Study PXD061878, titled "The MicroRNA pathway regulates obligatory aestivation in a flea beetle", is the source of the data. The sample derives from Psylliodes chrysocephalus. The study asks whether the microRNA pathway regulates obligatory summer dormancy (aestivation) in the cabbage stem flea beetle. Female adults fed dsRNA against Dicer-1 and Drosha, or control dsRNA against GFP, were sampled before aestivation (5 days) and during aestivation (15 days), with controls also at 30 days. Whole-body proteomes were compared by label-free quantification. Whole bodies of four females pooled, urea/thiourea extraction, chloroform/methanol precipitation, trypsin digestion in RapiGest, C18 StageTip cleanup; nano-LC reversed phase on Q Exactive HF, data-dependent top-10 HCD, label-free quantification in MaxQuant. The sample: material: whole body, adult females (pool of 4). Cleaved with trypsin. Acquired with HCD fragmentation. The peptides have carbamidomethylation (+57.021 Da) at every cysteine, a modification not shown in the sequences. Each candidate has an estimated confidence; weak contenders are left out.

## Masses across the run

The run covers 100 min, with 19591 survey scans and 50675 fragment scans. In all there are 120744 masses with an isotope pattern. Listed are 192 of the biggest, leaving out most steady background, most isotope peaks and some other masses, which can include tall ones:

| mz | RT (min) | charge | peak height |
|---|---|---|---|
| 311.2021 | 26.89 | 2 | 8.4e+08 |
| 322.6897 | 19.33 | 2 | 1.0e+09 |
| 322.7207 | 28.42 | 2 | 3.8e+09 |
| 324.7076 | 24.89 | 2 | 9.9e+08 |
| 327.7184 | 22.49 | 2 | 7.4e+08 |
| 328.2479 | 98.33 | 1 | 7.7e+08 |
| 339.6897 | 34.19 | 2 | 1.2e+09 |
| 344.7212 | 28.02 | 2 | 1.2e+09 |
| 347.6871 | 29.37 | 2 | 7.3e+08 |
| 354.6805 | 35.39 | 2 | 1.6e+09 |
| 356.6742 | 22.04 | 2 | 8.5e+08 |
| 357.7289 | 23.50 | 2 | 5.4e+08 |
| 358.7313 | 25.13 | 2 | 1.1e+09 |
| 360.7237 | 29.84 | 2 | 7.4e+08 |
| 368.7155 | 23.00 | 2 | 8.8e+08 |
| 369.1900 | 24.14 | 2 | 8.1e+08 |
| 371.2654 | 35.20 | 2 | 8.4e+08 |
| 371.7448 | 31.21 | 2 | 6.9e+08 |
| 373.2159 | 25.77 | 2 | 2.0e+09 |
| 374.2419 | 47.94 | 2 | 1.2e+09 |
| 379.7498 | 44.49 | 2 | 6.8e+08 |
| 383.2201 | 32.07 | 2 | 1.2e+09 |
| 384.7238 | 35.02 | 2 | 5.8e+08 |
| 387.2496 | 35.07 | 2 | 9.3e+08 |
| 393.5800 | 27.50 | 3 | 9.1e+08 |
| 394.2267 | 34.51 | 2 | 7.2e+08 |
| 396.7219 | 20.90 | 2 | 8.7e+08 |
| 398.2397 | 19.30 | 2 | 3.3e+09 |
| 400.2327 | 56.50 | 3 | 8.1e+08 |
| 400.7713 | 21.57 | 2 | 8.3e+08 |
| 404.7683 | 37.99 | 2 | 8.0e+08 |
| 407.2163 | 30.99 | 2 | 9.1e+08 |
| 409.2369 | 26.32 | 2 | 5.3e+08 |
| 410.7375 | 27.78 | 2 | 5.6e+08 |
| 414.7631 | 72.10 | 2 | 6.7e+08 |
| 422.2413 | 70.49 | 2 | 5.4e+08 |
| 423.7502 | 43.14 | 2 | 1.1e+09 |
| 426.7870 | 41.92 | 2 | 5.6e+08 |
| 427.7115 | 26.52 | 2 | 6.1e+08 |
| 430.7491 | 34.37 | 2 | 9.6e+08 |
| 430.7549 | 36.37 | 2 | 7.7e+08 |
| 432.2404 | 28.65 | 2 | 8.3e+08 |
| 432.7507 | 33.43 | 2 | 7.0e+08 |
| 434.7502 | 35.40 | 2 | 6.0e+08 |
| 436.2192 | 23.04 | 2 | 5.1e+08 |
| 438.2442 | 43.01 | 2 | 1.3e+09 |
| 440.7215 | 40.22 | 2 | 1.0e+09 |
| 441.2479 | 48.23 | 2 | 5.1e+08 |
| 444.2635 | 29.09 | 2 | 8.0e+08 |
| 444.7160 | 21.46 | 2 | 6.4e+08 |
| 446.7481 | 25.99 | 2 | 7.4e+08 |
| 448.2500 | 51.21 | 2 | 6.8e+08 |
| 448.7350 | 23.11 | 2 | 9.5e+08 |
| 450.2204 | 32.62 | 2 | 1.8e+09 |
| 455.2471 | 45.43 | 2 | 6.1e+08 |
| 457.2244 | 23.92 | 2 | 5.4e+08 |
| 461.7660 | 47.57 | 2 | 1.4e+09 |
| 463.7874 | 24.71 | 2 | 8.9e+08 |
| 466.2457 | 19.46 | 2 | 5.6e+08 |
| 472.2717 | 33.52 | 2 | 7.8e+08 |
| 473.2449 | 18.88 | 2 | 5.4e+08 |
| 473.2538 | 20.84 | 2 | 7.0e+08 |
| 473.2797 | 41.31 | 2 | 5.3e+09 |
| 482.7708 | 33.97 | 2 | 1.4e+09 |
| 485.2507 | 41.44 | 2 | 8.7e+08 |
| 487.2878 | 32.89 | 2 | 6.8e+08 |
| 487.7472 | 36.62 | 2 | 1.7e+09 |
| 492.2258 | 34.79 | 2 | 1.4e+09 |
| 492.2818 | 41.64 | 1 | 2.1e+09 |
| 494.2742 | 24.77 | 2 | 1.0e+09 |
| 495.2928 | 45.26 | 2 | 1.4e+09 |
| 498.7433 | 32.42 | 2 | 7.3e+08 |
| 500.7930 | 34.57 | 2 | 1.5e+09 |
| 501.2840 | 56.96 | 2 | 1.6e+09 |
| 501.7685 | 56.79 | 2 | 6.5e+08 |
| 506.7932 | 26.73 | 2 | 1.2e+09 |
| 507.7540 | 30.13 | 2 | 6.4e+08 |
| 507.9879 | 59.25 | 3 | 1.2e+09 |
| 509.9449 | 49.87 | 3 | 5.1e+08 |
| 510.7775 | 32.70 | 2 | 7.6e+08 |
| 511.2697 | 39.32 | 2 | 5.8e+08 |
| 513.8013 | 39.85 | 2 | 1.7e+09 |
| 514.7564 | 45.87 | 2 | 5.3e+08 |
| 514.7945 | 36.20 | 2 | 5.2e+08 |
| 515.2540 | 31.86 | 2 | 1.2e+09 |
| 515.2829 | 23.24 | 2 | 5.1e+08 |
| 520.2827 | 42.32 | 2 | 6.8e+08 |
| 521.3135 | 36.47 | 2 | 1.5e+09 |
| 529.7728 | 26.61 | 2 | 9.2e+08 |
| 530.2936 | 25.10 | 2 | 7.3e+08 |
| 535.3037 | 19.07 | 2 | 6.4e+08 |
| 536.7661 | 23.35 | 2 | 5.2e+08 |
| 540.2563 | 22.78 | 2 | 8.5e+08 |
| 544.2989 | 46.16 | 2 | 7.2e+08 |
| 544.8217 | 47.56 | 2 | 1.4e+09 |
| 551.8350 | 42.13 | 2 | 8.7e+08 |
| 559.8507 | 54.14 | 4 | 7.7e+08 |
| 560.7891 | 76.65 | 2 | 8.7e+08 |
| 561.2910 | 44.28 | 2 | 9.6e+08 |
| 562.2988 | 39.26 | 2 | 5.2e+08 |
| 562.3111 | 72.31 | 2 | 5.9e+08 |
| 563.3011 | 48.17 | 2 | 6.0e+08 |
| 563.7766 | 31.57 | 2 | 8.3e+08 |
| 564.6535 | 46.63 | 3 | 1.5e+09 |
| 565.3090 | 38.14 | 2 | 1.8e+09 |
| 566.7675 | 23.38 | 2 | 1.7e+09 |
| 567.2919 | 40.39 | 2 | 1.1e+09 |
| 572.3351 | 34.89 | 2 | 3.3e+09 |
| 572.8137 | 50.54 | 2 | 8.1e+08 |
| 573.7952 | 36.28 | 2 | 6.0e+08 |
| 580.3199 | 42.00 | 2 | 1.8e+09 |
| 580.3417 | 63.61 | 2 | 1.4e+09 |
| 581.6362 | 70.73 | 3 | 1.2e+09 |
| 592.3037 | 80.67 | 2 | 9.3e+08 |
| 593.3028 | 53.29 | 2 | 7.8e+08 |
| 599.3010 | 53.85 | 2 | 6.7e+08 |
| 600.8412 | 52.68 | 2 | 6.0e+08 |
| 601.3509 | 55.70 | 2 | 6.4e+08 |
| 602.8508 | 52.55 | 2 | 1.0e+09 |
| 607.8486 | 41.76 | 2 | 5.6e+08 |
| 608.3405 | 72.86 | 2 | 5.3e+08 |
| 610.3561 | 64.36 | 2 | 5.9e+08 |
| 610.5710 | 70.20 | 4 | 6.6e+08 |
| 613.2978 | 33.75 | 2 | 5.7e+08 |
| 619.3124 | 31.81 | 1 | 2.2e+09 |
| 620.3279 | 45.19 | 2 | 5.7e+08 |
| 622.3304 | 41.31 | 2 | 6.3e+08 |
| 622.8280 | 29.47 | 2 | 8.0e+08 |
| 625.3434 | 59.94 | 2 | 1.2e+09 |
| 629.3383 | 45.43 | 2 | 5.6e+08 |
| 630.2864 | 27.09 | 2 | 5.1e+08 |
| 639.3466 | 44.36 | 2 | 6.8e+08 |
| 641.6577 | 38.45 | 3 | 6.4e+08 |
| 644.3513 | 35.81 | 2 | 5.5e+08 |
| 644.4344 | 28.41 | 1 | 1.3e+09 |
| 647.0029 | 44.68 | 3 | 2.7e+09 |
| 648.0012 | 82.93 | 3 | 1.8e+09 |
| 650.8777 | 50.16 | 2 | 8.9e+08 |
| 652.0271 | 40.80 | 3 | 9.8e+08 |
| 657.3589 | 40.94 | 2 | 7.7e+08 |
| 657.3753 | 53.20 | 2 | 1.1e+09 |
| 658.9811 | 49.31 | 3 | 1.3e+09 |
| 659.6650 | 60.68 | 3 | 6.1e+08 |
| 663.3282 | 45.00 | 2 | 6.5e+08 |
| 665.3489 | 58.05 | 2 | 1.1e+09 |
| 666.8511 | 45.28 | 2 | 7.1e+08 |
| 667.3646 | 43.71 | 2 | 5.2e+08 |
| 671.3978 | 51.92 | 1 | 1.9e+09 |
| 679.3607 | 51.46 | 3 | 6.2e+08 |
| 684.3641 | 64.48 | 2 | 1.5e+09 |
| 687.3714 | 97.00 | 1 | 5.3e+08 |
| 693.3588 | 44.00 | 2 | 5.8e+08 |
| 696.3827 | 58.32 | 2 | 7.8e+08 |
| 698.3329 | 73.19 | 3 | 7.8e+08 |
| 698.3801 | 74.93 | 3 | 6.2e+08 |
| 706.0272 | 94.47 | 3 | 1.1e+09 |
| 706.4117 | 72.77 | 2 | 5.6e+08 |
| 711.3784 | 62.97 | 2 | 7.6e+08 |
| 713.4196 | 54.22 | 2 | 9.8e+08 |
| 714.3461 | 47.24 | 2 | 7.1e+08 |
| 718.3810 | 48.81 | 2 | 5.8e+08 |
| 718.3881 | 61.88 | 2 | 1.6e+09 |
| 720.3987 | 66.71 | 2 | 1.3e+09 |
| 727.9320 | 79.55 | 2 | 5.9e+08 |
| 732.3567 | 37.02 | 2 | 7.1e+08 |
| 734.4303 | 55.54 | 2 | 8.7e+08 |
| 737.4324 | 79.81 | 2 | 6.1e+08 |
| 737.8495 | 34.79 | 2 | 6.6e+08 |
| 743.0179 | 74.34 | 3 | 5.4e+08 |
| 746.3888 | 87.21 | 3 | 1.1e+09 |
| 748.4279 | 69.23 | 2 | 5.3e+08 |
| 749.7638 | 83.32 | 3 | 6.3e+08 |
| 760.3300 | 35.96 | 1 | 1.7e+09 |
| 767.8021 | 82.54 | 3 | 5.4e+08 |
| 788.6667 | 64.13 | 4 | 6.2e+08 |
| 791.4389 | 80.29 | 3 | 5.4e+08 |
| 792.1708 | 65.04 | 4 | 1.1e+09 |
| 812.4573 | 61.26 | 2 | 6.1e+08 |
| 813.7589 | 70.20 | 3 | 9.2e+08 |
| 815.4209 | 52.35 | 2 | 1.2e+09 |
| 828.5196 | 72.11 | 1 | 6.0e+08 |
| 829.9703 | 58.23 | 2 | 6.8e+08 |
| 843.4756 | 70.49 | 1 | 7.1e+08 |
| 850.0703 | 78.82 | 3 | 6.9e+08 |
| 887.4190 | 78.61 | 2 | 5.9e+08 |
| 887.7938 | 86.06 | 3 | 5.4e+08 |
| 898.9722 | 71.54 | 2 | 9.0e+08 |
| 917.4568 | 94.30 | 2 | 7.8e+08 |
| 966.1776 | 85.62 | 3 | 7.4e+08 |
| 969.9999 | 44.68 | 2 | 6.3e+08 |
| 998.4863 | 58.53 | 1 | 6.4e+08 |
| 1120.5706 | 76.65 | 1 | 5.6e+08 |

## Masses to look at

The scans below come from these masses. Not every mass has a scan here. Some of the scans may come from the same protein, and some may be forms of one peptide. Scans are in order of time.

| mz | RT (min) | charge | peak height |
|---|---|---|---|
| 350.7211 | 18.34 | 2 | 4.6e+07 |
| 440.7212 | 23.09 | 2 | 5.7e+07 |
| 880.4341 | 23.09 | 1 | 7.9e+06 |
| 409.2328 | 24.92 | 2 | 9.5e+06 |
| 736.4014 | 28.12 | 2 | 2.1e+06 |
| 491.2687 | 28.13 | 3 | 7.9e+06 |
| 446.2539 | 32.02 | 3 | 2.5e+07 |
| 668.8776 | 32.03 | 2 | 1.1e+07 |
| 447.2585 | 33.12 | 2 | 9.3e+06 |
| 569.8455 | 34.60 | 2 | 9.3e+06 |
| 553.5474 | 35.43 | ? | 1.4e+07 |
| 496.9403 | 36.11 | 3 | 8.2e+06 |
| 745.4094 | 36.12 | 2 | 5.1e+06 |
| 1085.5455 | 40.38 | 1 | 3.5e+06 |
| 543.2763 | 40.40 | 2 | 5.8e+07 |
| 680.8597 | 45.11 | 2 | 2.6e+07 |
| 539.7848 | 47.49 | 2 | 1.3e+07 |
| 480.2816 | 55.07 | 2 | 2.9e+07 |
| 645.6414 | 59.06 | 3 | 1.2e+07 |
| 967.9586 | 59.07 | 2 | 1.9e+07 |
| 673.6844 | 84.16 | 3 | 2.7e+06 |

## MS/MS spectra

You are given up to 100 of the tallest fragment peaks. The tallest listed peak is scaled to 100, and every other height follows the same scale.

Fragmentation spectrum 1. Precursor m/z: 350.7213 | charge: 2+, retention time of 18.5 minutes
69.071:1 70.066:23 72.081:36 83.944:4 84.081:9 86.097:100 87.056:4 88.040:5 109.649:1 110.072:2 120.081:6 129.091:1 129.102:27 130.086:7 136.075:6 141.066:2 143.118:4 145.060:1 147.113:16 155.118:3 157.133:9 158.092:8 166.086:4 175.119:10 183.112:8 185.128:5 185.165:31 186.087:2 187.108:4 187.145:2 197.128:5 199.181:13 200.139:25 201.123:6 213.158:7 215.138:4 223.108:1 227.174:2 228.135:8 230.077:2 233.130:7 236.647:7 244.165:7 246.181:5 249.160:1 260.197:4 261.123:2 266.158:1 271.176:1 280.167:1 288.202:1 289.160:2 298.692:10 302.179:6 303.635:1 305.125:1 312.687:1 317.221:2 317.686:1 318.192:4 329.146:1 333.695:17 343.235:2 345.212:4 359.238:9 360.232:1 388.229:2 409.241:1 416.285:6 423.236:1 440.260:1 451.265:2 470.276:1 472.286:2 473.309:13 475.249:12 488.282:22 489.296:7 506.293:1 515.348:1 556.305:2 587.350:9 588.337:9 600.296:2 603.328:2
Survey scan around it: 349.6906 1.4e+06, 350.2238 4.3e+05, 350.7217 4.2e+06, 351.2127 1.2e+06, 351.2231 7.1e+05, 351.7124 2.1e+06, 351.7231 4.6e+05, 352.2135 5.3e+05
What each peak is: 147.113 (y1); 246.181 (y2); 317.221 (y3); 416.285 (y4); 473.309 (y5); 228.135 (b2); 129.102 (y1-H2O); 130.086 (y1-NH3); 87.056 (a1); 200.139 (a2); 72.081 (V immonium); 84.081 (K-NH3 immonium); 86.097 (L/I immonium)
Match: NIGVAVK (70%); alternatively other (30%)
Protein: UDP-glucuronosyltransferase (PSYICH_LOCUS7315, A0A9P0CNW4), if the peptide is right

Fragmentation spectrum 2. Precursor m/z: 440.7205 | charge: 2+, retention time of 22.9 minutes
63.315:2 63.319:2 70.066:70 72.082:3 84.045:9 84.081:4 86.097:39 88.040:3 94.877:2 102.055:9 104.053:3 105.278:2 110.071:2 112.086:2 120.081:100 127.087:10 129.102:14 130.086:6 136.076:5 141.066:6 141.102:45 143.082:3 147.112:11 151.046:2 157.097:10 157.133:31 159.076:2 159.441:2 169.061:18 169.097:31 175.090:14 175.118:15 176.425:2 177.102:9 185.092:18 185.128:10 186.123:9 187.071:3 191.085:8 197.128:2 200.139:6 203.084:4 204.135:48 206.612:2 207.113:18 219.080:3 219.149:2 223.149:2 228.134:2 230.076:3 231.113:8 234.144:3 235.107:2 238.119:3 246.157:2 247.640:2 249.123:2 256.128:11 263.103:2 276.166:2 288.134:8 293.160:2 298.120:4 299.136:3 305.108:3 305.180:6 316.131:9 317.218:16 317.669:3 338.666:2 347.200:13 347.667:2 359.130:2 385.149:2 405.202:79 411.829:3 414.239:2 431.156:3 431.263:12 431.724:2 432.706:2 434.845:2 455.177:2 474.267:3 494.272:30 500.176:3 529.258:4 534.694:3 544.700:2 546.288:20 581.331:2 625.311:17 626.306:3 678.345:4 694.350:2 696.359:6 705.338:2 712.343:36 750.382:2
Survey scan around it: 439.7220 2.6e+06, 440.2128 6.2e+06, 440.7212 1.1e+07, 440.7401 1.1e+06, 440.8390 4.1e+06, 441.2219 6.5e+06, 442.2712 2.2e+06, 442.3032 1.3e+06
What each peak is: 175.118 (y1); 276.166 (y2); 347.200 (y3); 494.272 (y4); 247.640 (y4++); 625.311 (y5); 712.343 (y6); 405.202 (y7++); 169.097 (b2); 256.128 (b3); 347.667 (y6-H2O++); 238.119 (b3-H2O); 141.102 (a2); 228.134 (a3); 157.097 (PS-CO internal); 185.092 (PS internal); 191.085 (SM-CO internal); 219.080 (SM internal); 298.120 (PSM-H2O internal); 316.131 (PSM internal); 70.066 (P immonium); 104.053 (M immonium); 112.086 (R-NH3 immonium); 120.081 (F immonium)
Match: APSMFATR (99%)
Protein: Small ribosomal subunit protein eS1 (PSYICH_LOCUS12057, A0A9P0D2A2)

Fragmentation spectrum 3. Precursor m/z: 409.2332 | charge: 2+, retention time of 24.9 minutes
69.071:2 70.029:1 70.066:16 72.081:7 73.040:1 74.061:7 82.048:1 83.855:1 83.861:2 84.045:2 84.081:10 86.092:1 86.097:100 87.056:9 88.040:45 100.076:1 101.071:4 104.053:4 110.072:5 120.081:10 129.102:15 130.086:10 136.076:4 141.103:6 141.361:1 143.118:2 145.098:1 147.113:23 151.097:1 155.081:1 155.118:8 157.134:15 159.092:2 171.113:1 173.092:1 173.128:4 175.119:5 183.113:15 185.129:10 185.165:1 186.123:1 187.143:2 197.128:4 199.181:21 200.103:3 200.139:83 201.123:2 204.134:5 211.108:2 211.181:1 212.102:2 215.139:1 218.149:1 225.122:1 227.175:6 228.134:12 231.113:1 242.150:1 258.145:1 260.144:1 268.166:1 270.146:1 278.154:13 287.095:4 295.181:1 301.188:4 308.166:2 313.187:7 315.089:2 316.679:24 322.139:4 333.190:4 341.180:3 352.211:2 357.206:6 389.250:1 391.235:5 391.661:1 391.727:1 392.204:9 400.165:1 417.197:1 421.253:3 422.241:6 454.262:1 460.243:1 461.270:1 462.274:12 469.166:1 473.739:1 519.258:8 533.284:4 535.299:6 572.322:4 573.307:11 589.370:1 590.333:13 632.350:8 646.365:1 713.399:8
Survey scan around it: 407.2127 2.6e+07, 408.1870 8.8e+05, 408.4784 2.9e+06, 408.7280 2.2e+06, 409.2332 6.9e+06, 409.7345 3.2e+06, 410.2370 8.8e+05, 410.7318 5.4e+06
What each peak is: 147.113 (y1); 278.154 (y2); 391.235 (y3); 462.274 (y4); 590.333 (y5); 352.211 (y6++); 228.134 (b2); 129.102 (y1-H2O); 130.086 (y1-NH3); 260.144 (y2-H2O); 573.307 (y5-NH3); 211.108 (b2-NH3); 87.056 (a1); 200.139 (a2); 157.134 (AL-CO internal); 185.129 (AL internal); 200.103 (QA internal); 242.150 (IQ internal); 313.187 (IQA internal); 84.045 (Q-NH3 immonium); 84.081 (K-NH3 immonium); 86.097 (L/I immonium); 101.071 (Q immonium); 104.053 (M immonium)
Match: NIQALMK (99%)
Protein: UDP-glucuronosyltransferase (PSYICH_LOCUS7315, A0A9P0CNW4)

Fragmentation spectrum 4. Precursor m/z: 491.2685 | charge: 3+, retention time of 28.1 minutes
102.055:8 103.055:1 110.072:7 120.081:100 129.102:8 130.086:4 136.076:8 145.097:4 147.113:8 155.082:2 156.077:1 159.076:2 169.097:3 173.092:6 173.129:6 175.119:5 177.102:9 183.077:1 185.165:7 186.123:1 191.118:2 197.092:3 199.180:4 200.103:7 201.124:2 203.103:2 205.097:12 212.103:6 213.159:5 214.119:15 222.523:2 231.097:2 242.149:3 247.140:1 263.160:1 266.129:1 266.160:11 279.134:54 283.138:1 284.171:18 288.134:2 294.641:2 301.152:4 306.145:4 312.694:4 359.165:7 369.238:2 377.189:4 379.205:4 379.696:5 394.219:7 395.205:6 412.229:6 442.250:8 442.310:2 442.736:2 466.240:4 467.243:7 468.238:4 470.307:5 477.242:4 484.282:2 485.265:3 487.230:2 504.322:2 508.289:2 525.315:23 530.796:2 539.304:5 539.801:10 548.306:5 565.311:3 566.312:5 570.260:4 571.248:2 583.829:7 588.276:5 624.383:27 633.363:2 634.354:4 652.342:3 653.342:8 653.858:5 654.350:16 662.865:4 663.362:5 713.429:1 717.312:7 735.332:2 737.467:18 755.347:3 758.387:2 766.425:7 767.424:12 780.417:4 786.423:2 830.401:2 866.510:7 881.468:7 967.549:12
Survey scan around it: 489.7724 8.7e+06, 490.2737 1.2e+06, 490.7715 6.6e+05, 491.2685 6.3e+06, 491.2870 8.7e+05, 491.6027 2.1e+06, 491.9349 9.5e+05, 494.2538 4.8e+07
What each peak is: 147.113 (y1); 284.171 (y2); 412.229 (y3); 525.315 (y4); 263.160 (y4++); 624.383 (y5); 312.694 (y5++); 737.467 (y6); 369.238 (y6++); 866.510 (y7); 967.549 (y8); 484.282 (y8++); 548.306 (y9++); 583.829 (y10++); 634.354 (y11++); 662.865 (y12++); 205.097 (b2); 306.145 (b3); 735.332 (b7); 129.102 (y1-H2O); 130.086 (y1-NH3); 266.160 (y2-H2O); 394.219 (y3-H2O); 395.205 (y3-NH3); 508.289 (y4-NH3); 539.304 (y9-H2O++); 539.801 (y9-NH3++); 653.858 (y12-H2O++); 288.134 (b3-H2O); 487.230 (b5-H2O); 588.276 (b6-H2O); 717.312 (b7-H2O); 830.401 (b8-H2O); 177.102 (a2); 485.265 (precursor-H2O+++); 145.097 (TA-CO internal); 155.082 (TA-H2O internal); 159.076 (GT internal); 173.092 (TA internal); 185.165 (IV-CO internal); 200.103 (AQ internal); 203.103 (TE-CO internal); 213.159 (IV internal); 231.097 (TE internal); 242.149 (LQ internal); 283.138 (TAQ-H2O internal); 301.152 (TAQ internal); 102.055 (E immonium); 110.072 (H immonium); 120.081 (F immonium); 663.362 (y12++ isotope)
Match: FGTAQTEIVLQHK (99%)
Protein: UDP-glucuronosyltransferase (PSYICH_LOCUS7315, A0A9P0CNW4)

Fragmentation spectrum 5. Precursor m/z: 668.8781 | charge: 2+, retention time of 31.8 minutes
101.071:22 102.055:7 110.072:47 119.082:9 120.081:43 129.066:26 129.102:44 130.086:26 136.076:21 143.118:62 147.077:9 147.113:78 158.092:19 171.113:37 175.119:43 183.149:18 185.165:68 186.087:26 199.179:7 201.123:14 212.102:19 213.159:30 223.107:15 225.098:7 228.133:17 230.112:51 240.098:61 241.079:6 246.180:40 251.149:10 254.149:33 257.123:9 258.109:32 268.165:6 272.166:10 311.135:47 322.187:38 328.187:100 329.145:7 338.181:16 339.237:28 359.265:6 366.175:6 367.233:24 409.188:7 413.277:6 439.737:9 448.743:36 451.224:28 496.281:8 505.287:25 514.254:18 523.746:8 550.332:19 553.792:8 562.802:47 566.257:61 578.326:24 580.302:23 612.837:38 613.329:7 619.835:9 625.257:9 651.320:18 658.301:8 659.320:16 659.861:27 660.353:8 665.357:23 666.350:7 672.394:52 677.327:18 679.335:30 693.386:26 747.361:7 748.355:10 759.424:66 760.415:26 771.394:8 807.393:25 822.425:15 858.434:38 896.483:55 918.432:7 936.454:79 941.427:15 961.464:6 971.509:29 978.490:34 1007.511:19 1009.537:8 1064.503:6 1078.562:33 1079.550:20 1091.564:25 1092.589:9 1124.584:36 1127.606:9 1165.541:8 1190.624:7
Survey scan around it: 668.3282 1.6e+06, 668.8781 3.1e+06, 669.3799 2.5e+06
What each peak is: 147.113 (y1); 246.180 (y2); 359.265 (y3); 672.394 (y6); 759.424 (y7); 896.483 (y8); 448.743 (y8++); 505.287 (y9++); 1124.584 (y10); 562.802 (y10++); 213.159 (b2); 328.187 (b3); 578.326 (b5); 665.357 (b6); 978.490 (b9); 1091.564 (b10); 1190.624 (b11); 129.102 (y1-H2O); 130.086 (y1-NH3); 439.737 (y8-H2O++); 496.281 (y9-H2O++); 553.792 (y10-H2O++); 185.165 (a2); 550.332 (a5); 659.861 (precursor-H2O++); 660.353 (precursor-NH3++); 338.181 (LHS internal); 366.175 (DLH internal); 102.055 (E immonium); 110.072 (H immonium)
Match: VIDLHSPSEIVK (99%)
Protein: Small ribosomal subunit protein uS10 (PSYICH_LOCUS15737, A0A9P0GJI8)

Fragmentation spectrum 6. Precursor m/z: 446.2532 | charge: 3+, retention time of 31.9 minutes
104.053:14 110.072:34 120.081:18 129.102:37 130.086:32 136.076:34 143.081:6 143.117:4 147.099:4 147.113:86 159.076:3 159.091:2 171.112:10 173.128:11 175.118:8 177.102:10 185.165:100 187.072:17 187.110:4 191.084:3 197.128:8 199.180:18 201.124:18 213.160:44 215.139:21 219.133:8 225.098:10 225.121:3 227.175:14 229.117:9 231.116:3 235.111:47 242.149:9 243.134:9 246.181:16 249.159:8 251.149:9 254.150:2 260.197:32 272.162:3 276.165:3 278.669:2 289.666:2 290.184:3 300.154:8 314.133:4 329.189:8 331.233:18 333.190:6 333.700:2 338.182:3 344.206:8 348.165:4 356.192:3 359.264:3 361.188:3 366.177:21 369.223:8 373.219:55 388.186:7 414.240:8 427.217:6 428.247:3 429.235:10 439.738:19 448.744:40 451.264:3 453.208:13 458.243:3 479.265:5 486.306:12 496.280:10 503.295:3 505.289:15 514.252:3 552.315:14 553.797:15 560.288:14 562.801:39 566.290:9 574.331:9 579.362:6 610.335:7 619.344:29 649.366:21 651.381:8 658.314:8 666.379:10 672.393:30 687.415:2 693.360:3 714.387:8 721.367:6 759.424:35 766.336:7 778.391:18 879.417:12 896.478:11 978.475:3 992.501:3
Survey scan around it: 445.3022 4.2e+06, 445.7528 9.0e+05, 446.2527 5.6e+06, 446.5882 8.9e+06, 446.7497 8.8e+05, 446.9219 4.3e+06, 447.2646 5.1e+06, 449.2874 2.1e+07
Same neutral mass as scan 5, in a different charge state and at about the same time. The peaks in common include that scan's y2, y3, y6, y7, y8, y8++, y9++ and y10++.
What each peak is: 147.113 (y1); 246.181 (y2); 359.264 (y3); 672.393 (y6); 759.424 (y7); 896.478 (y8); 448.744 (y8++); 505.289 (y9++); 562.801 (y10++); 619.344 (y11++); 213.160 (b2); 289.666 (b5++); 129.102 (y1-H2O); 130.086 (y1-NH3); 439.738 (y8-H2O++); 496.280 (y9-H2O++); 553.797 (y10-H2O++); 610.335 (y11-H2O++); 185.165 (a2); 201.124 (ID-CO internal); 215.139 (EI-CO internal); 225.098 (HS internal); 225.121 (EI-H2O internal); 229.117 (ID internal); 243.134 (EI internal); 251.149 (LH internal); 314.133 (PSE internal); 338.182 (LHS internal); 366.177 (DLH internal); 427.217 (PSEI internal); 429.235 (SEIV internal); 453.208 (DLHS internal); 110.072 (H immonium)
Match: VIDLHSPSEIVK (99%)
Protein: Small ribosomal subunit protein uS10 (PSYICH_LOCUS15737, A0A9P0GJI8)

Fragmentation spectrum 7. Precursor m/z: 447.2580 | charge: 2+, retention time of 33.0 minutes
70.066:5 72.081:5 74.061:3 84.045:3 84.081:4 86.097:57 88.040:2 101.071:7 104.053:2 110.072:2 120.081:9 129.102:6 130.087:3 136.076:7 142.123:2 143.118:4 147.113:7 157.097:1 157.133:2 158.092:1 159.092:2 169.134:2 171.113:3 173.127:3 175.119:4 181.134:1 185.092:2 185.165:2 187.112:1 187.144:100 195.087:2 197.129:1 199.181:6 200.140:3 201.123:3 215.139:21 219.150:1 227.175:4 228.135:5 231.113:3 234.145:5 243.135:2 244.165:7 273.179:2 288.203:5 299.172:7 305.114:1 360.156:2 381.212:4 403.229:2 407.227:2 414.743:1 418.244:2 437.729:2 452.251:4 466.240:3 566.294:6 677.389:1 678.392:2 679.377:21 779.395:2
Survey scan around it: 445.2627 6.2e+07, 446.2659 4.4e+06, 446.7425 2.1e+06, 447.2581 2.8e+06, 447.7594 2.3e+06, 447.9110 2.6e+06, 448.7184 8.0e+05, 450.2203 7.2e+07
What each peak is: 147.113 (y1); 234.145 (y2); 381.212 (y3); 452.251 (y4); 566.294 (y5); 679.377 (y6); 215.139 (b2); 129.102 (y1-H2O); 130.087 (y1-NH3); 197.129 (b2-H2O); 74.061 (a1); 187.144 (a2); 199.181 (IL-CO internal); 200.140 (LN-CO internal); 227.175 (IL internal); 228.135 (LN internal); 299.172 (LNA internal); 84.081 (K-NH3 immonium); 86.097 (L/I immonium); 120.081 (F immonium)
Match: TILNAFSK (99%)
Protein: UDP-glucuronosyltransferase (PSYICH_LOCUS7315, A0A9P0CNW4)

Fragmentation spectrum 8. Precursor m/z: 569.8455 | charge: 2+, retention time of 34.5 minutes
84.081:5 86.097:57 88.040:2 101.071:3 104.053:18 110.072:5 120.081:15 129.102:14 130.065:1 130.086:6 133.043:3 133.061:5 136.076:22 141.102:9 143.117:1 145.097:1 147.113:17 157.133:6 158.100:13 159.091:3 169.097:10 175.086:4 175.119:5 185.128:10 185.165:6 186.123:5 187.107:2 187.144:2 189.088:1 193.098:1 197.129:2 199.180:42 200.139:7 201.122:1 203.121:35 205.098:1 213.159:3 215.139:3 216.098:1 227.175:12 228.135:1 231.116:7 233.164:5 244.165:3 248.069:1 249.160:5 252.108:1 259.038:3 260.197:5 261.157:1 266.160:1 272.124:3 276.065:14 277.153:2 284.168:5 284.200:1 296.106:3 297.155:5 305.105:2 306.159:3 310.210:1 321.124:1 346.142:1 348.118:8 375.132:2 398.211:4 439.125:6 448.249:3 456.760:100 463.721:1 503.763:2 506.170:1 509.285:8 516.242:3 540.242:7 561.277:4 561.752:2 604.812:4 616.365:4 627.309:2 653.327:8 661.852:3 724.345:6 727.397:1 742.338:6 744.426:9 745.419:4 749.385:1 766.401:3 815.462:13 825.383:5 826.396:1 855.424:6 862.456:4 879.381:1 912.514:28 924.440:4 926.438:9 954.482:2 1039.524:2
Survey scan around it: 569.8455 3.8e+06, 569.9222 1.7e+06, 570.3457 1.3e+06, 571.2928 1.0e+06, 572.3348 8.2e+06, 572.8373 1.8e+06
What each peak is: 147.113 (y1); 260.197 (y2); 616.365 (y5); 744.426 (y6); 815.462 (y7); 912.514 (y8); 456.760 (y8++); 227.175 (b2); 766.401 (b7); 129.102 (y1-H2O); 130.086 (y1-NH3); 727.397 (y6-NH3); 448.249 (y8-NH3++); 749.385 (b7-NH3); 199.180 (a2); 141.102 (PA-CO internal); 169.097 (PA internal); 297.155 (PAQ internal); 540.242 (PAQNE internal); 653.327 (PAQNEI internal); 84.081 (K-NH3 immonium); 86.097 (L/I immonium); 101.071 (Q immonium)
Match: LIPAQNEILK (95%)
Protein: UDP-glucuronosyltransferase (PSYICH_LOCUS7315, A0A9P0CNW4)

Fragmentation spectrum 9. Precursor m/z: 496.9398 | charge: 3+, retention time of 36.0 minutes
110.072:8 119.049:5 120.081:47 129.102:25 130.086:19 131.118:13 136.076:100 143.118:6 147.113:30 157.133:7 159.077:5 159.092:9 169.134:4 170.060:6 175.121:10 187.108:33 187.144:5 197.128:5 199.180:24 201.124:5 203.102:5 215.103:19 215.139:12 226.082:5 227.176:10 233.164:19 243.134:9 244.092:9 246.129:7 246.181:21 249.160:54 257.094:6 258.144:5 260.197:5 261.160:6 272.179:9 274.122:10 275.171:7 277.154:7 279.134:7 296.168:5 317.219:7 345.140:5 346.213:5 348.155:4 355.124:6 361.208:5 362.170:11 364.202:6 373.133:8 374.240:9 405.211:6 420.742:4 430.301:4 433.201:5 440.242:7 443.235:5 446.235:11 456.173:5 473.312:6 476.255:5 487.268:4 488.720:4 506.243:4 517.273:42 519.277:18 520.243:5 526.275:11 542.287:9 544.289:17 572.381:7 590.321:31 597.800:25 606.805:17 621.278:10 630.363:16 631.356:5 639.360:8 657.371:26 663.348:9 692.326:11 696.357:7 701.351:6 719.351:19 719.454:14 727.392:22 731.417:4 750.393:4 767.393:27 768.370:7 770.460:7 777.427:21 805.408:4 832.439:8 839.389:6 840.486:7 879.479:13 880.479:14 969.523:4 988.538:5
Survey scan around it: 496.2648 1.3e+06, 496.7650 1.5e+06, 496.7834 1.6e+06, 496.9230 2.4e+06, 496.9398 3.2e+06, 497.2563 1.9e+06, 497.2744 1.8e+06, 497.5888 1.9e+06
What each peak is: 147.113 (y1); 246.181 (y2); 361.208 (y3); 519.277 (y5); 590.321 (y6); 719.351 (y7); 832.439 (y8); 443.235 (b3); 544.289 (b4); 657.371 (b5); 770.460 (b6); 129.102 (y1-H2O); 130.086 (y1-NH3); 701.351 (y7-H2O); 526.275 (b4-H2O); 639.360 (b5-H2O); 663.348 (b12-NH3++); 345.140 (ASAD internal); 159.092 (W immonium)
Match: KWQTLIEASADVK (99%)
Protein: Small ribosomal subunit protein eS1 (PSYICH_LOCUS12057, A0A9P0D2A2)
Another precursor seems to contribute: DVFIAAAER/2 at m/z 496.26, with 175.121 (y1); 215.103 (b2); 362.170 (b3); 446.235 (y4); 517.273 (y5); 777.427 (y7)

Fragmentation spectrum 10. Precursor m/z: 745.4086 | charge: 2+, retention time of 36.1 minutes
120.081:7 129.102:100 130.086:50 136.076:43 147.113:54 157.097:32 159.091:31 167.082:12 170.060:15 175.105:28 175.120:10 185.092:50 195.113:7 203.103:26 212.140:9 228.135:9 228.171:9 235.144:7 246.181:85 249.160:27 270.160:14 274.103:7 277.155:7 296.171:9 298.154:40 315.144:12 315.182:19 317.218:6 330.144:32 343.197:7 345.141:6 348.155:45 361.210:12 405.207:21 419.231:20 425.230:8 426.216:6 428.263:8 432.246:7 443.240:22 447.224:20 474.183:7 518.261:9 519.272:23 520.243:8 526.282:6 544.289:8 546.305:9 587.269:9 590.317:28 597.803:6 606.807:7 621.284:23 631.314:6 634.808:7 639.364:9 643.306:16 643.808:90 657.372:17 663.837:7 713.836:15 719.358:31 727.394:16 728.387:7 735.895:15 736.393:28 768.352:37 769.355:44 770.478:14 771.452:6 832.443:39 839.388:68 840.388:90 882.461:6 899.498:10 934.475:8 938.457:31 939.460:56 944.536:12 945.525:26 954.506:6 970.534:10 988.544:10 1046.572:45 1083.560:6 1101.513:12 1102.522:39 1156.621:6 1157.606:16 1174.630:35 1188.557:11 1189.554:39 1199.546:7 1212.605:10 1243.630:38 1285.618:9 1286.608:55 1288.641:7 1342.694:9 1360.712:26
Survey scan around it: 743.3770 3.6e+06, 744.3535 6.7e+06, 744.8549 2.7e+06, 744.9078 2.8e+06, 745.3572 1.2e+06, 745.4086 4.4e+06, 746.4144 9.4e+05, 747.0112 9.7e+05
What each peak is: 147.113 (y1); 246.181 (y2); 361.210 (y3); 432.246 (y4); 519.272 (y5); 590.317 (y6); 719.358 (y7); 832.443 (y8); 945.525 (y9); 1046.572 (y10); 1174.630 (y11); 1360.712 (y12); 315.182 (b2); 443.240 (b3); 544.289 (b4); 657.372 (b5); 899.498 (b7); 970.534 (b8); 1243.630 (b11); 1342.694 (b12); 129.102 (y1-H2O); 130.086 (y1-NH3); 228.171 (y2-H2O); 343.197 (y3-H2O); 1156.621 (y11-H2O); 1157.606 (y11-NH3); 298.154 (b2-NH3); 425.230 (b3-H2O); 426.216 (b3-NH3); 526.282 (b4-H2O); 639.364 (b5-H2O); 735.895 (precursor-H2O++); 736.393 (precursor-NH3++); 274.103 (SAD internal); 345.141 (ASAD internal); 159.091 (W immonium)
Match: KWQTLIEASADVK via the M+1 peak (99%)
Protein: Small ribosomal subunit protein eS1 (PSYICH_LOCUS12057, A0A9P0D2A2)

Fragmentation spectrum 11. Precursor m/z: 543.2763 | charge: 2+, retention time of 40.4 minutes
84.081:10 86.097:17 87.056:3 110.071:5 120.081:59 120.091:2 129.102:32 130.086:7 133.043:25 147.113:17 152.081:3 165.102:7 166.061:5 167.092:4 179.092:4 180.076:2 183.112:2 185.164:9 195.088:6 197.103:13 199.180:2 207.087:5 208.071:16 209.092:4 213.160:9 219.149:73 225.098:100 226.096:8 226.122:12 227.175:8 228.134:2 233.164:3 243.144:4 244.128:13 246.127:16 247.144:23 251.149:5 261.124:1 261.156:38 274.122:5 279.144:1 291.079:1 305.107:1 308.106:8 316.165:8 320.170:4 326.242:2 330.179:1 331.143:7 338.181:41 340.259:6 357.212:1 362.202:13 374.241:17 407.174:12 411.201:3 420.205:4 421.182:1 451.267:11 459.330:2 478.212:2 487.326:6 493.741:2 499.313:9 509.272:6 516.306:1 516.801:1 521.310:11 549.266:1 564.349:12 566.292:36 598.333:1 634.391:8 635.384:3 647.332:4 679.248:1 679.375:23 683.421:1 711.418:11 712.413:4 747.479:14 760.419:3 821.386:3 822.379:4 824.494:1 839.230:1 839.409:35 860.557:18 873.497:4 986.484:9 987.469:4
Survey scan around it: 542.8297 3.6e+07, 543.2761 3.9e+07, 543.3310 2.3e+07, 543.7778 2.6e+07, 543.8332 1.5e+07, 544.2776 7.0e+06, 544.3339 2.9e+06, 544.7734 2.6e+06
What each peak is: 147.113 (y1); 261.156 (y2); 362.202 (y3); 509.272 (y4); 566.292 (y5); 679.375 (y6); 839.409 (y7); 420.205 (y7++); 986.484 (y8); 493.741 (y8++); 247.144 (b2); 407.174 (b3); 129.102 (y1-H2O); 130.086 (y1-NH3); 243.144 (y2-H2O); 244.128 (y2-NH3); 549.266 (y5-NH3); 821.386 (y7-H2O); 822.379 (y7-NH3); 411.201 (y7-H2O++); 219.149 (a2); 246.127 (CI-CO internal); 274.122 (CI internal); 308.106 (FC internal); 331.143 (CIG internal); 478.212 (FCIG internal); 84.081 (K-NH3 immonium); 86.097 (L/I immonium); 87.056 (N immonium); 120.081 (F immonium); 133.043 (C(cam) immonium)
Match: VFCIGFTNK (99%)
Protein: Small ribosomal subunit protein eS1 (PSYICH_LOCUS12057, A0A9P0D2A2)
Another precursor seems to contribute: SHLLLFLNK/2 at m/z 542.83, with 225.098 (b2); 338.181 (b3); 374.241 (y3); 451.267 (b4); 521.310 (y4); 564.349 (b5); 634.391 (y5); 711.418 (b6); 747.479 (y6); 860.557 (y7)

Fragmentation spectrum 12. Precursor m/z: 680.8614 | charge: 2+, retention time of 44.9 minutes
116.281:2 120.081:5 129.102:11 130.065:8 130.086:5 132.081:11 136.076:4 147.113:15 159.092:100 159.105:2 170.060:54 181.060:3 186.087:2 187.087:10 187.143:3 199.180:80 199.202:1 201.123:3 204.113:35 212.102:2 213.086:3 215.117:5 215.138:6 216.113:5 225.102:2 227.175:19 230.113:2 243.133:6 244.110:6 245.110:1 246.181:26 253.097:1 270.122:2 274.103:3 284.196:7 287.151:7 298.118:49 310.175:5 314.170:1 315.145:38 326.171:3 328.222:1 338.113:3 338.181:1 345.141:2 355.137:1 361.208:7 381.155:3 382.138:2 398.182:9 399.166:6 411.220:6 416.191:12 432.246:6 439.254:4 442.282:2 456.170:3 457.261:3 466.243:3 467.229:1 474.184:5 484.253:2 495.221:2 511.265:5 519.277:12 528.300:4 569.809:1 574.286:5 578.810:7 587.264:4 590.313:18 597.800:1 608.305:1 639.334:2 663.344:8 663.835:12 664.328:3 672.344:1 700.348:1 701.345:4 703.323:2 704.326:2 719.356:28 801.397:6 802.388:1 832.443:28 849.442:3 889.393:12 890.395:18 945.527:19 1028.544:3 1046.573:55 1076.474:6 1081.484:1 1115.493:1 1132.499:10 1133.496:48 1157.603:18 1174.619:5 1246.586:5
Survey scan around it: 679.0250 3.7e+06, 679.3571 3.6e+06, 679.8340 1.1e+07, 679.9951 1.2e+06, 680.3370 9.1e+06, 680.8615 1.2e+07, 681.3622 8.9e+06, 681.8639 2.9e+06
Against scan 9, this peptide measures about 128.09 Da lighter. Shared peaks include that scan's y1, y2, y3, y5, y6, y7 and y8. Shifted by that mass: that scan's b3 to 315.145 (b2 here), b4 to 416.191 (b3 here).
What each peak is: 147.113 (y1); 246.181 (y2); 361.208 (y3); 432.246 (y4); 519.277 (y5); 590.313 (y6); 719.356 (y7); 832.443 (y8); 945.527 (y9); 1046.573 (y10); 315.145 (b2); 416.191 (b3); 129.102 (y1-H2O); 130.086 (y1-NH3); 701.345 (y7-H2O); 1157.603 (y11-NH3); 578.810 (y11-H2O++); 298.118 (b2-NH3); 398.182 (b3-H2O); 399.166 (b3-NH3); 511.265 (b4-H2O); 287.151 (a2); 672.344 (precursor-NH3++); 187.143 (TL-CO internal); 212.102 (QT-H2O internal); 215.138 (TL internal); 230.113 (QT internal); 243.133 (IE internal); 274.103 (SAD internal); 314.170 (IEA internal); 328.222 (TLI internal); 345.141 (ASAD internal); 159.092 (W immonium)
Match: WQTLIEASADVK (99%)
Protein: Small ribosomal subunit protein eS1 (PSYICH_LOCUS12057, A0A9P0D2A2)
Another precursor seems to contribute: IIGWGEEYTYK/2 at m/z 679.83, with 227.175 (b2); 284.196 (b3); 310.175 (y2); 574.286 (y4); 889.393 (y7); 1132.499 (y9)

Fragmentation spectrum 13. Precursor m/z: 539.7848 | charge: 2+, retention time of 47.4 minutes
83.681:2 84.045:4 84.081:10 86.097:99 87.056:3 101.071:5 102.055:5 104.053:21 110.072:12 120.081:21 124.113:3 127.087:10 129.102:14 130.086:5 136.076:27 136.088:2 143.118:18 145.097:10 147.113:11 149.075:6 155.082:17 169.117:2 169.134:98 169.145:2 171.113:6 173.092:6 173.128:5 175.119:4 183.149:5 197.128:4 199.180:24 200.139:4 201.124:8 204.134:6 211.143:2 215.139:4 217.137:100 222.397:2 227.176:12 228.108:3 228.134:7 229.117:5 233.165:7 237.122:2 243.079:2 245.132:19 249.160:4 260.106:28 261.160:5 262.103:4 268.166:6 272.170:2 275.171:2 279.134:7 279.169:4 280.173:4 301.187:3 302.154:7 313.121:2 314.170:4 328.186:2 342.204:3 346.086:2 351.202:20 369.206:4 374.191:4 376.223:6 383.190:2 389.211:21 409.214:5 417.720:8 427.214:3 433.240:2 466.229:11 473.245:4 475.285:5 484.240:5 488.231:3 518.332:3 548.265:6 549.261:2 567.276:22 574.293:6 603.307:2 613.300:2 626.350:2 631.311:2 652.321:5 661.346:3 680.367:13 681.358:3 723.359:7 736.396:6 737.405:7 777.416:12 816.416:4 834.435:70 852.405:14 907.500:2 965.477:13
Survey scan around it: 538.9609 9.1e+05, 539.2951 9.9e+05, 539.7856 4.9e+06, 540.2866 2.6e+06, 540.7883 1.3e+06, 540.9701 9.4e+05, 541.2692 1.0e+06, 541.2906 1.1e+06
What each peak is: 147.113 (y1); 204.134 (y2); 351.202 (y3); 466.229 (y4); 567.276 (y5); 680.367 (y6); 777.416 (y7); 389.211 (y7++); 834.435 (y8); 417.720 (y8++); 965.477 (y9); 245.132 (b2); 302.154 (b3); 129.102 (y1-H2O); 130.086 (y1-NH3); 549.261 (y5-H2O); 217.137 (a2); 127.087 (GP-CO internal); 155.082 (GP internal); 183.149 (PL-CO internal); 197.128 (LT-H2O internal); 211.143 (PL internal); 215.139 (LT internal); 268.166 (GPL internal); 631.311 (PLTDFG internal); 84.081 (K-NH3 immonium); 86.097 (L/I immonium); 104.053 (M immonium); 120.081 (F immonium)
Match: LMGPLTDFGK (99%)
Protein: UDP-glucuronosyltransferase (PSYICH_LOCUS7315, A0A9P0CNW4)

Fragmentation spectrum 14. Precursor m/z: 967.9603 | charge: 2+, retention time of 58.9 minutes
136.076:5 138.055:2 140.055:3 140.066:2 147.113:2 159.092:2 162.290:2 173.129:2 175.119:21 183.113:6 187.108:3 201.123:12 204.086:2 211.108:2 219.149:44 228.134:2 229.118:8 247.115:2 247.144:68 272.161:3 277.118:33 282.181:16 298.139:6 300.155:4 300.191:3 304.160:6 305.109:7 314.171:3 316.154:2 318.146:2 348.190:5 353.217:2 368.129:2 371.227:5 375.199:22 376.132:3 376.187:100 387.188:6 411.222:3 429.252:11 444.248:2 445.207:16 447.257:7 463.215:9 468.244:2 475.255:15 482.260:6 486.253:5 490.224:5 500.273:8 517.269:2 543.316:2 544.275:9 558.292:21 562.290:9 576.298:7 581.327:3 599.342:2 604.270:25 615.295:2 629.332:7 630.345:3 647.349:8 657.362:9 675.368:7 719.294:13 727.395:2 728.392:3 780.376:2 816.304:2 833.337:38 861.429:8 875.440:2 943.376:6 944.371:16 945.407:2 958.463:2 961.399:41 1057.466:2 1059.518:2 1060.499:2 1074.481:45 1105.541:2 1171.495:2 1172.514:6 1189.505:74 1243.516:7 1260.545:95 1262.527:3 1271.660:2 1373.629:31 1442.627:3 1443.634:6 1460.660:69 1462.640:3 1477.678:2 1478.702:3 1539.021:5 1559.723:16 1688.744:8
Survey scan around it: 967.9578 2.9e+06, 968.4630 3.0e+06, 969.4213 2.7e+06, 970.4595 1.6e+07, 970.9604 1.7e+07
What each peak is: 175.119 (y1); 304.160 (y2); 375.199 (y3); 490.224 (y4); 604.270 (y5); 719.294 (y6); 833.337 (y7); 961.399 (y8); 1074.481 (y9); 1189.505 (y10); 1260.545 (y11); 1373.629 (y12); 1460.660 (y13); 1559.723 (y14); 780.376 (y14++); 247.144 (b2); 376.187 (b3); 475.255 (b4); 562.290 (b5); 675.368 (b6); 861.429 (b8); 816.304 (y7-NH3); 943.376 (y8-H2O); 944.371 (y8-NH3); 1057.466 (y9-NH3); 1171.495 (y10-H2O); 1243.516 (y11-NH3); 1443.634 (y13-NH3); 544.275 (b5-H2O); 657.362 (b6-H2O); 728.392 (b7-H2O); 219.149 (a2); 348.190 (a3); 447.257 (a4); 173.129 (SL-CO internal); 183.113 (SL-H2O internal); 187.108 (VS internal); 201.123 (SL internal); 211.108 (EV-H2O internal); 229.118 (EV internal); 272.161 (SLA internal); 277.118 (FE internal); 282.181 (VSL-H2O internal); 300.155 (LAD internal); 300.191 (VSL internal); 371.227 (VSLA internal); 387.188 (SLAD internal); 463.215 (FEVS internal)
Match: VFEVSLADLQNDNDAER (99%)
Protein: Small ribosomal subunit protein eS1 (PSYICH_LOCUS12057, A0A9P0D2A2)

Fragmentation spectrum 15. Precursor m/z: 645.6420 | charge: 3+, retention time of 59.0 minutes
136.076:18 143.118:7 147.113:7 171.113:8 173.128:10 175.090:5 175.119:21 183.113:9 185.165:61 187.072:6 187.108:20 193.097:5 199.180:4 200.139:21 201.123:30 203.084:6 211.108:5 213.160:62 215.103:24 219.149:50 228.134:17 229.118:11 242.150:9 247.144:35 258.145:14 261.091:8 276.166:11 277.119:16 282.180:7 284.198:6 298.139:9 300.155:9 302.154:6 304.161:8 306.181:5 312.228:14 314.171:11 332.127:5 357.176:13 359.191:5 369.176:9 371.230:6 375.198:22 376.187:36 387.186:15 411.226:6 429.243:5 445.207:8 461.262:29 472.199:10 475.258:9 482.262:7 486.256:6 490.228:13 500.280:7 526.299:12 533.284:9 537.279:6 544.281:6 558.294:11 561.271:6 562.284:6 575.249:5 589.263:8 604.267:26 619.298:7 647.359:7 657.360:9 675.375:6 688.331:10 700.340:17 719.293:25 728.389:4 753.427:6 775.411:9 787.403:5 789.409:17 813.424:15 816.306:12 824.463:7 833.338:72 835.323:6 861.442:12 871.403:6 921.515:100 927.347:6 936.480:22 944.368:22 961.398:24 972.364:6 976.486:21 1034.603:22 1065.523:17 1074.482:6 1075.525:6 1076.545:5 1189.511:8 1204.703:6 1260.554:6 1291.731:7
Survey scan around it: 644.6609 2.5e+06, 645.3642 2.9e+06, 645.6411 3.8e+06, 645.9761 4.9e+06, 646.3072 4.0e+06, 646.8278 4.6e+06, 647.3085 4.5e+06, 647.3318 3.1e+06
Same neutral mass as scan 14, in a different charge state and at about the same time. Shared peaks include that scan's y4, y5, y6, y7, y8, y9, y10 and y11.
What each peak is: 175.119 (y1); 304.161 (y2); 375.198 (y3); 490.228 (y4); 604.267 (y5); 719.293 (y6); 833.338 (y7); 961.398 (y8); 1074.482 (y9); 1189.511 (y10); 1260.554 (y11); 247.144 (b2); 376.187 (b3); 475.258 (b4); 562.284 (b5); 675.375 (b6); 861.442 (b8); 816.306 (y7-NH3); 944.368 (y8-NH3); 472.199 (y8-H2O++); 544.281 (b5-H2O); 657.360 (b6-H2O); 219.149 (a2); 300.155 (LAD internal); 357.176 (DLQ internal); 371.230 (VSLA internal); 387.186 (SLAD internal)
Match: VFEVSLADLQNDNDAER (99%)
Protein: Small ribosomal subunit protein eS1 (PSYICH_LOCUS12057, A0A9P0D2A2)
Another precursor seems to contribute: VLVAMESGIIPANLHLEK/3 at m/z 645.36, with 147.113 (y1); 213.160 (b2); 312.228 (b3); 526.299 (y4); 753.427 (y6); 787.403 (b8); 824.463 (y7); 921.515 (y8); 1034.603 (y9); 1204.703 (y11); 1291.731 (y12)

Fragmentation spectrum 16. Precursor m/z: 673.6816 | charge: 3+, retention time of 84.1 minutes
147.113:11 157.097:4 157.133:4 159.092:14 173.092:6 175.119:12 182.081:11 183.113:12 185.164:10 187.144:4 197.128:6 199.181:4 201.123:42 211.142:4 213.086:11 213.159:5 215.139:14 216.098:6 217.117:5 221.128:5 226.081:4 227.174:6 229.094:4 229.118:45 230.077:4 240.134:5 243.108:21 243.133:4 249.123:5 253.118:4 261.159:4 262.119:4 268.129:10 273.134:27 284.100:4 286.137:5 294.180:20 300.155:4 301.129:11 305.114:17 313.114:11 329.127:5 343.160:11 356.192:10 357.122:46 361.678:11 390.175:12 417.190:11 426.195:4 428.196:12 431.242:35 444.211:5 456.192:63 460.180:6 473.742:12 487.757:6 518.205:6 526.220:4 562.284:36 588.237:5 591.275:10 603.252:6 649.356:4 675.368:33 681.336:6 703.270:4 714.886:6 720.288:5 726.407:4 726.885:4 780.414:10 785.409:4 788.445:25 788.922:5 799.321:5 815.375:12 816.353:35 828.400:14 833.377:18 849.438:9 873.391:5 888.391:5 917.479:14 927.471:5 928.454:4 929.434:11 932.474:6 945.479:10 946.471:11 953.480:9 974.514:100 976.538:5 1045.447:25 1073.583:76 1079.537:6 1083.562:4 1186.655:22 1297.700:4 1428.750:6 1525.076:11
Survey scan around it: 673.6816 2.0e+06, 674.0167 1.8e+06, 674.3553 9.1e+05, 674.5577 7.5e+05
What each peak is: 147.113 (y1); 294.180 (y2); 431.242 (y3); 562.284 (y4); 675.368 (y5); 788.445 (y6); 917.479 (y7); 974.514 (y8); 487.757 (y8++); 1073.583 (y9); 1186.655 (y10); 1428.750 (y12); 714.886 (y12++); 953.480 (y16++); 229.118 (b2); 343.160 (b3); 444.211 (b4); 591.275 (b5); 833.377 (b7); 946.471 (b8); 273.134 (y4-NH3++); 1297.700 (y11-NH3); 649.356 (y11-NH3++); 426.195 (b4-H2O); 815.375 (b7-H2O); 816.353 (b7-NH3); 928.454 (b8-H2O); 929.434 (b8-NH3); 201.123 (a2); 157.097 (VG internal); 185.164 (IV-CO internal); 199.181 (LI-CO internal); 213.159 (IV internal); 215.139 (EL-CO internal); 216.098 (NT internal); 221.128 (TF-CO internal); 227.174 (LI internal); 230.077 (DN internal); 243.108 (NQ internal); 243.133 (EL internal); 249.123 (TF internal); 262.119 (FN internal); 268.129 (VGE-H2O internal); 286.137 (VGE internal); 300.155 (GEL internal); 356.192 (NQI internal); 390.175 (FNQ internal)
Match: IDNTFNQIVGELIMHFK (99%)
Protein: a variant or close relative of UDP-glucuronosyltransferase (PSYICH_LOCUS7315, A0A9P0CNW4)

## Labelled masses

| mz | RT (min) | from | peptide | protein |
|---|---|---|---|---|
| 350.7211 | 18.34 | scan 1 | NIGVAVK (uncertain) | UDP-glucuronosyltransferase (A0A9P0CNW4), if the peptide is right |
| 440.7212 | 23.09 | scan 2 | APSMFATR | Small ribosomal subunit protein eS1 (A0A9P0D2A2) |
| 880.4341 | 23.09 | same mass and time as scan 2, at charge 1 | APSMFATR | Small ribosomal subunit protein eS1 (A0A9P0D2A2) |
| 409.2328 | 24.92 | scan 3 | NIQALMK | UDP-glucuronosyltransferase (A0A9P0CNW4) |
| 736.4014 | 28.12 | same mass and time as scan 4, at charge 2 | FGTAQTEIVLQHK | UDP-glucuronosyltransferase (A0A9P0CNW4) |
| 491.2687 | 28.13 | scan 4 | FGTAQTEIVLQHK | UDP-glucuronosyltransferase (A0A9P0CNW4) |
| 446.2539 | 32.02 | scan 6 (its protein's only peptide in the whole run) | VIDLHSPSEIVK | Small ribosomal subunit protein uS10 (A0A9P0GJI8) (rests on one peptide) |
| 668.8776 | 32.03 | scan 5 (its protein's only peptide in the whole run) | VIDLHSPSEIVK | Small ribosomal subunit protein uS10 (A0A9P0GJI8) (rests on one peptide) |
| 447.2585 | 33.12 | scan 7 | TILNAFSK | UDP-glucuronosyltransferase (A0A9P0CNW4) |
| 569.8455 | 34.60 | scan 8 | LIPAQNEILK | UDP-glucuronosyltransferase (A0A9P0CNW4) |
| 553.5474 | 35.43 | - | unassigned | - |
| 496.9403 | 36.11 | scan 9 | KWQTLIEASADVK | Small ribosomal subunit protein eS1 (A0A9P0D2A2) |
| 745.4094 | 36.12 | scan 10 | KWQTLIEASADVK via the M+1 peak | Small ribosomal subunit protein eS1 (A0A9P0D2A2) |
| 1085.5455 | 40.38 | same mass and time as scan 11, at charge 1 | VFCIGFTNK | Small ribosomal subunit protein eS1 (A0A9P0D2A2) |
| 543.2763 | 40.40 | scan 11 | VFCIGFTNK | Small ribosomal subunit protein eS1 (A0A9P0D2A2) |
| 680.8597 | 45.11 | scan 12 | WQTLIEASADVK | Small ribosomal subunit protein eS1 (A0A9P0D2A2) |
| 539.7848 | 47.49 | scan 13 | LMGPLTDFGK | UDP-glucuronosyltransferase (A0A9P0CNW4) |
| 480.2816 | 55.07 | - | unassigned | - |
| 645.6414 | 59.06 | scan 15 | VFEVSLADLQNDNDAER | Small ribosomal subunit protein eS1 (A0A9P0D2A2) |
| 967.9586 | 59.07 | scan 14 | VFEVSLADLQNDNDAER | Small ribosomal subunit protein eS1 (A0A9P0D2A2) |
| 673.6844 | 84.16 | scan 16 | IDNTFNQIVGELIMHFK | a variant or close relative of UDP-glucuronosyltransferase (A0A9P0CNW4) |

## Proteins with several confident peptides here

- Scans 2, 9, 10, 11, 12, 14 and 15: 5 peptides of Small ribosomal subunit protein eS1 (PSYICH_LOCUS12057, A0A9P0D2A2). These scans cover residues 35-42, 66-82, 119-131 and 140-148 of its 268 residues.
- Scans 3, 4, 7, 8, 13 and 16: 6 peptides of UDP-glucuronosyltransferase (PSYICH_LOCUS7315, A0A9P0CNW4) or of its close relatives. Scan 1 may belong here too.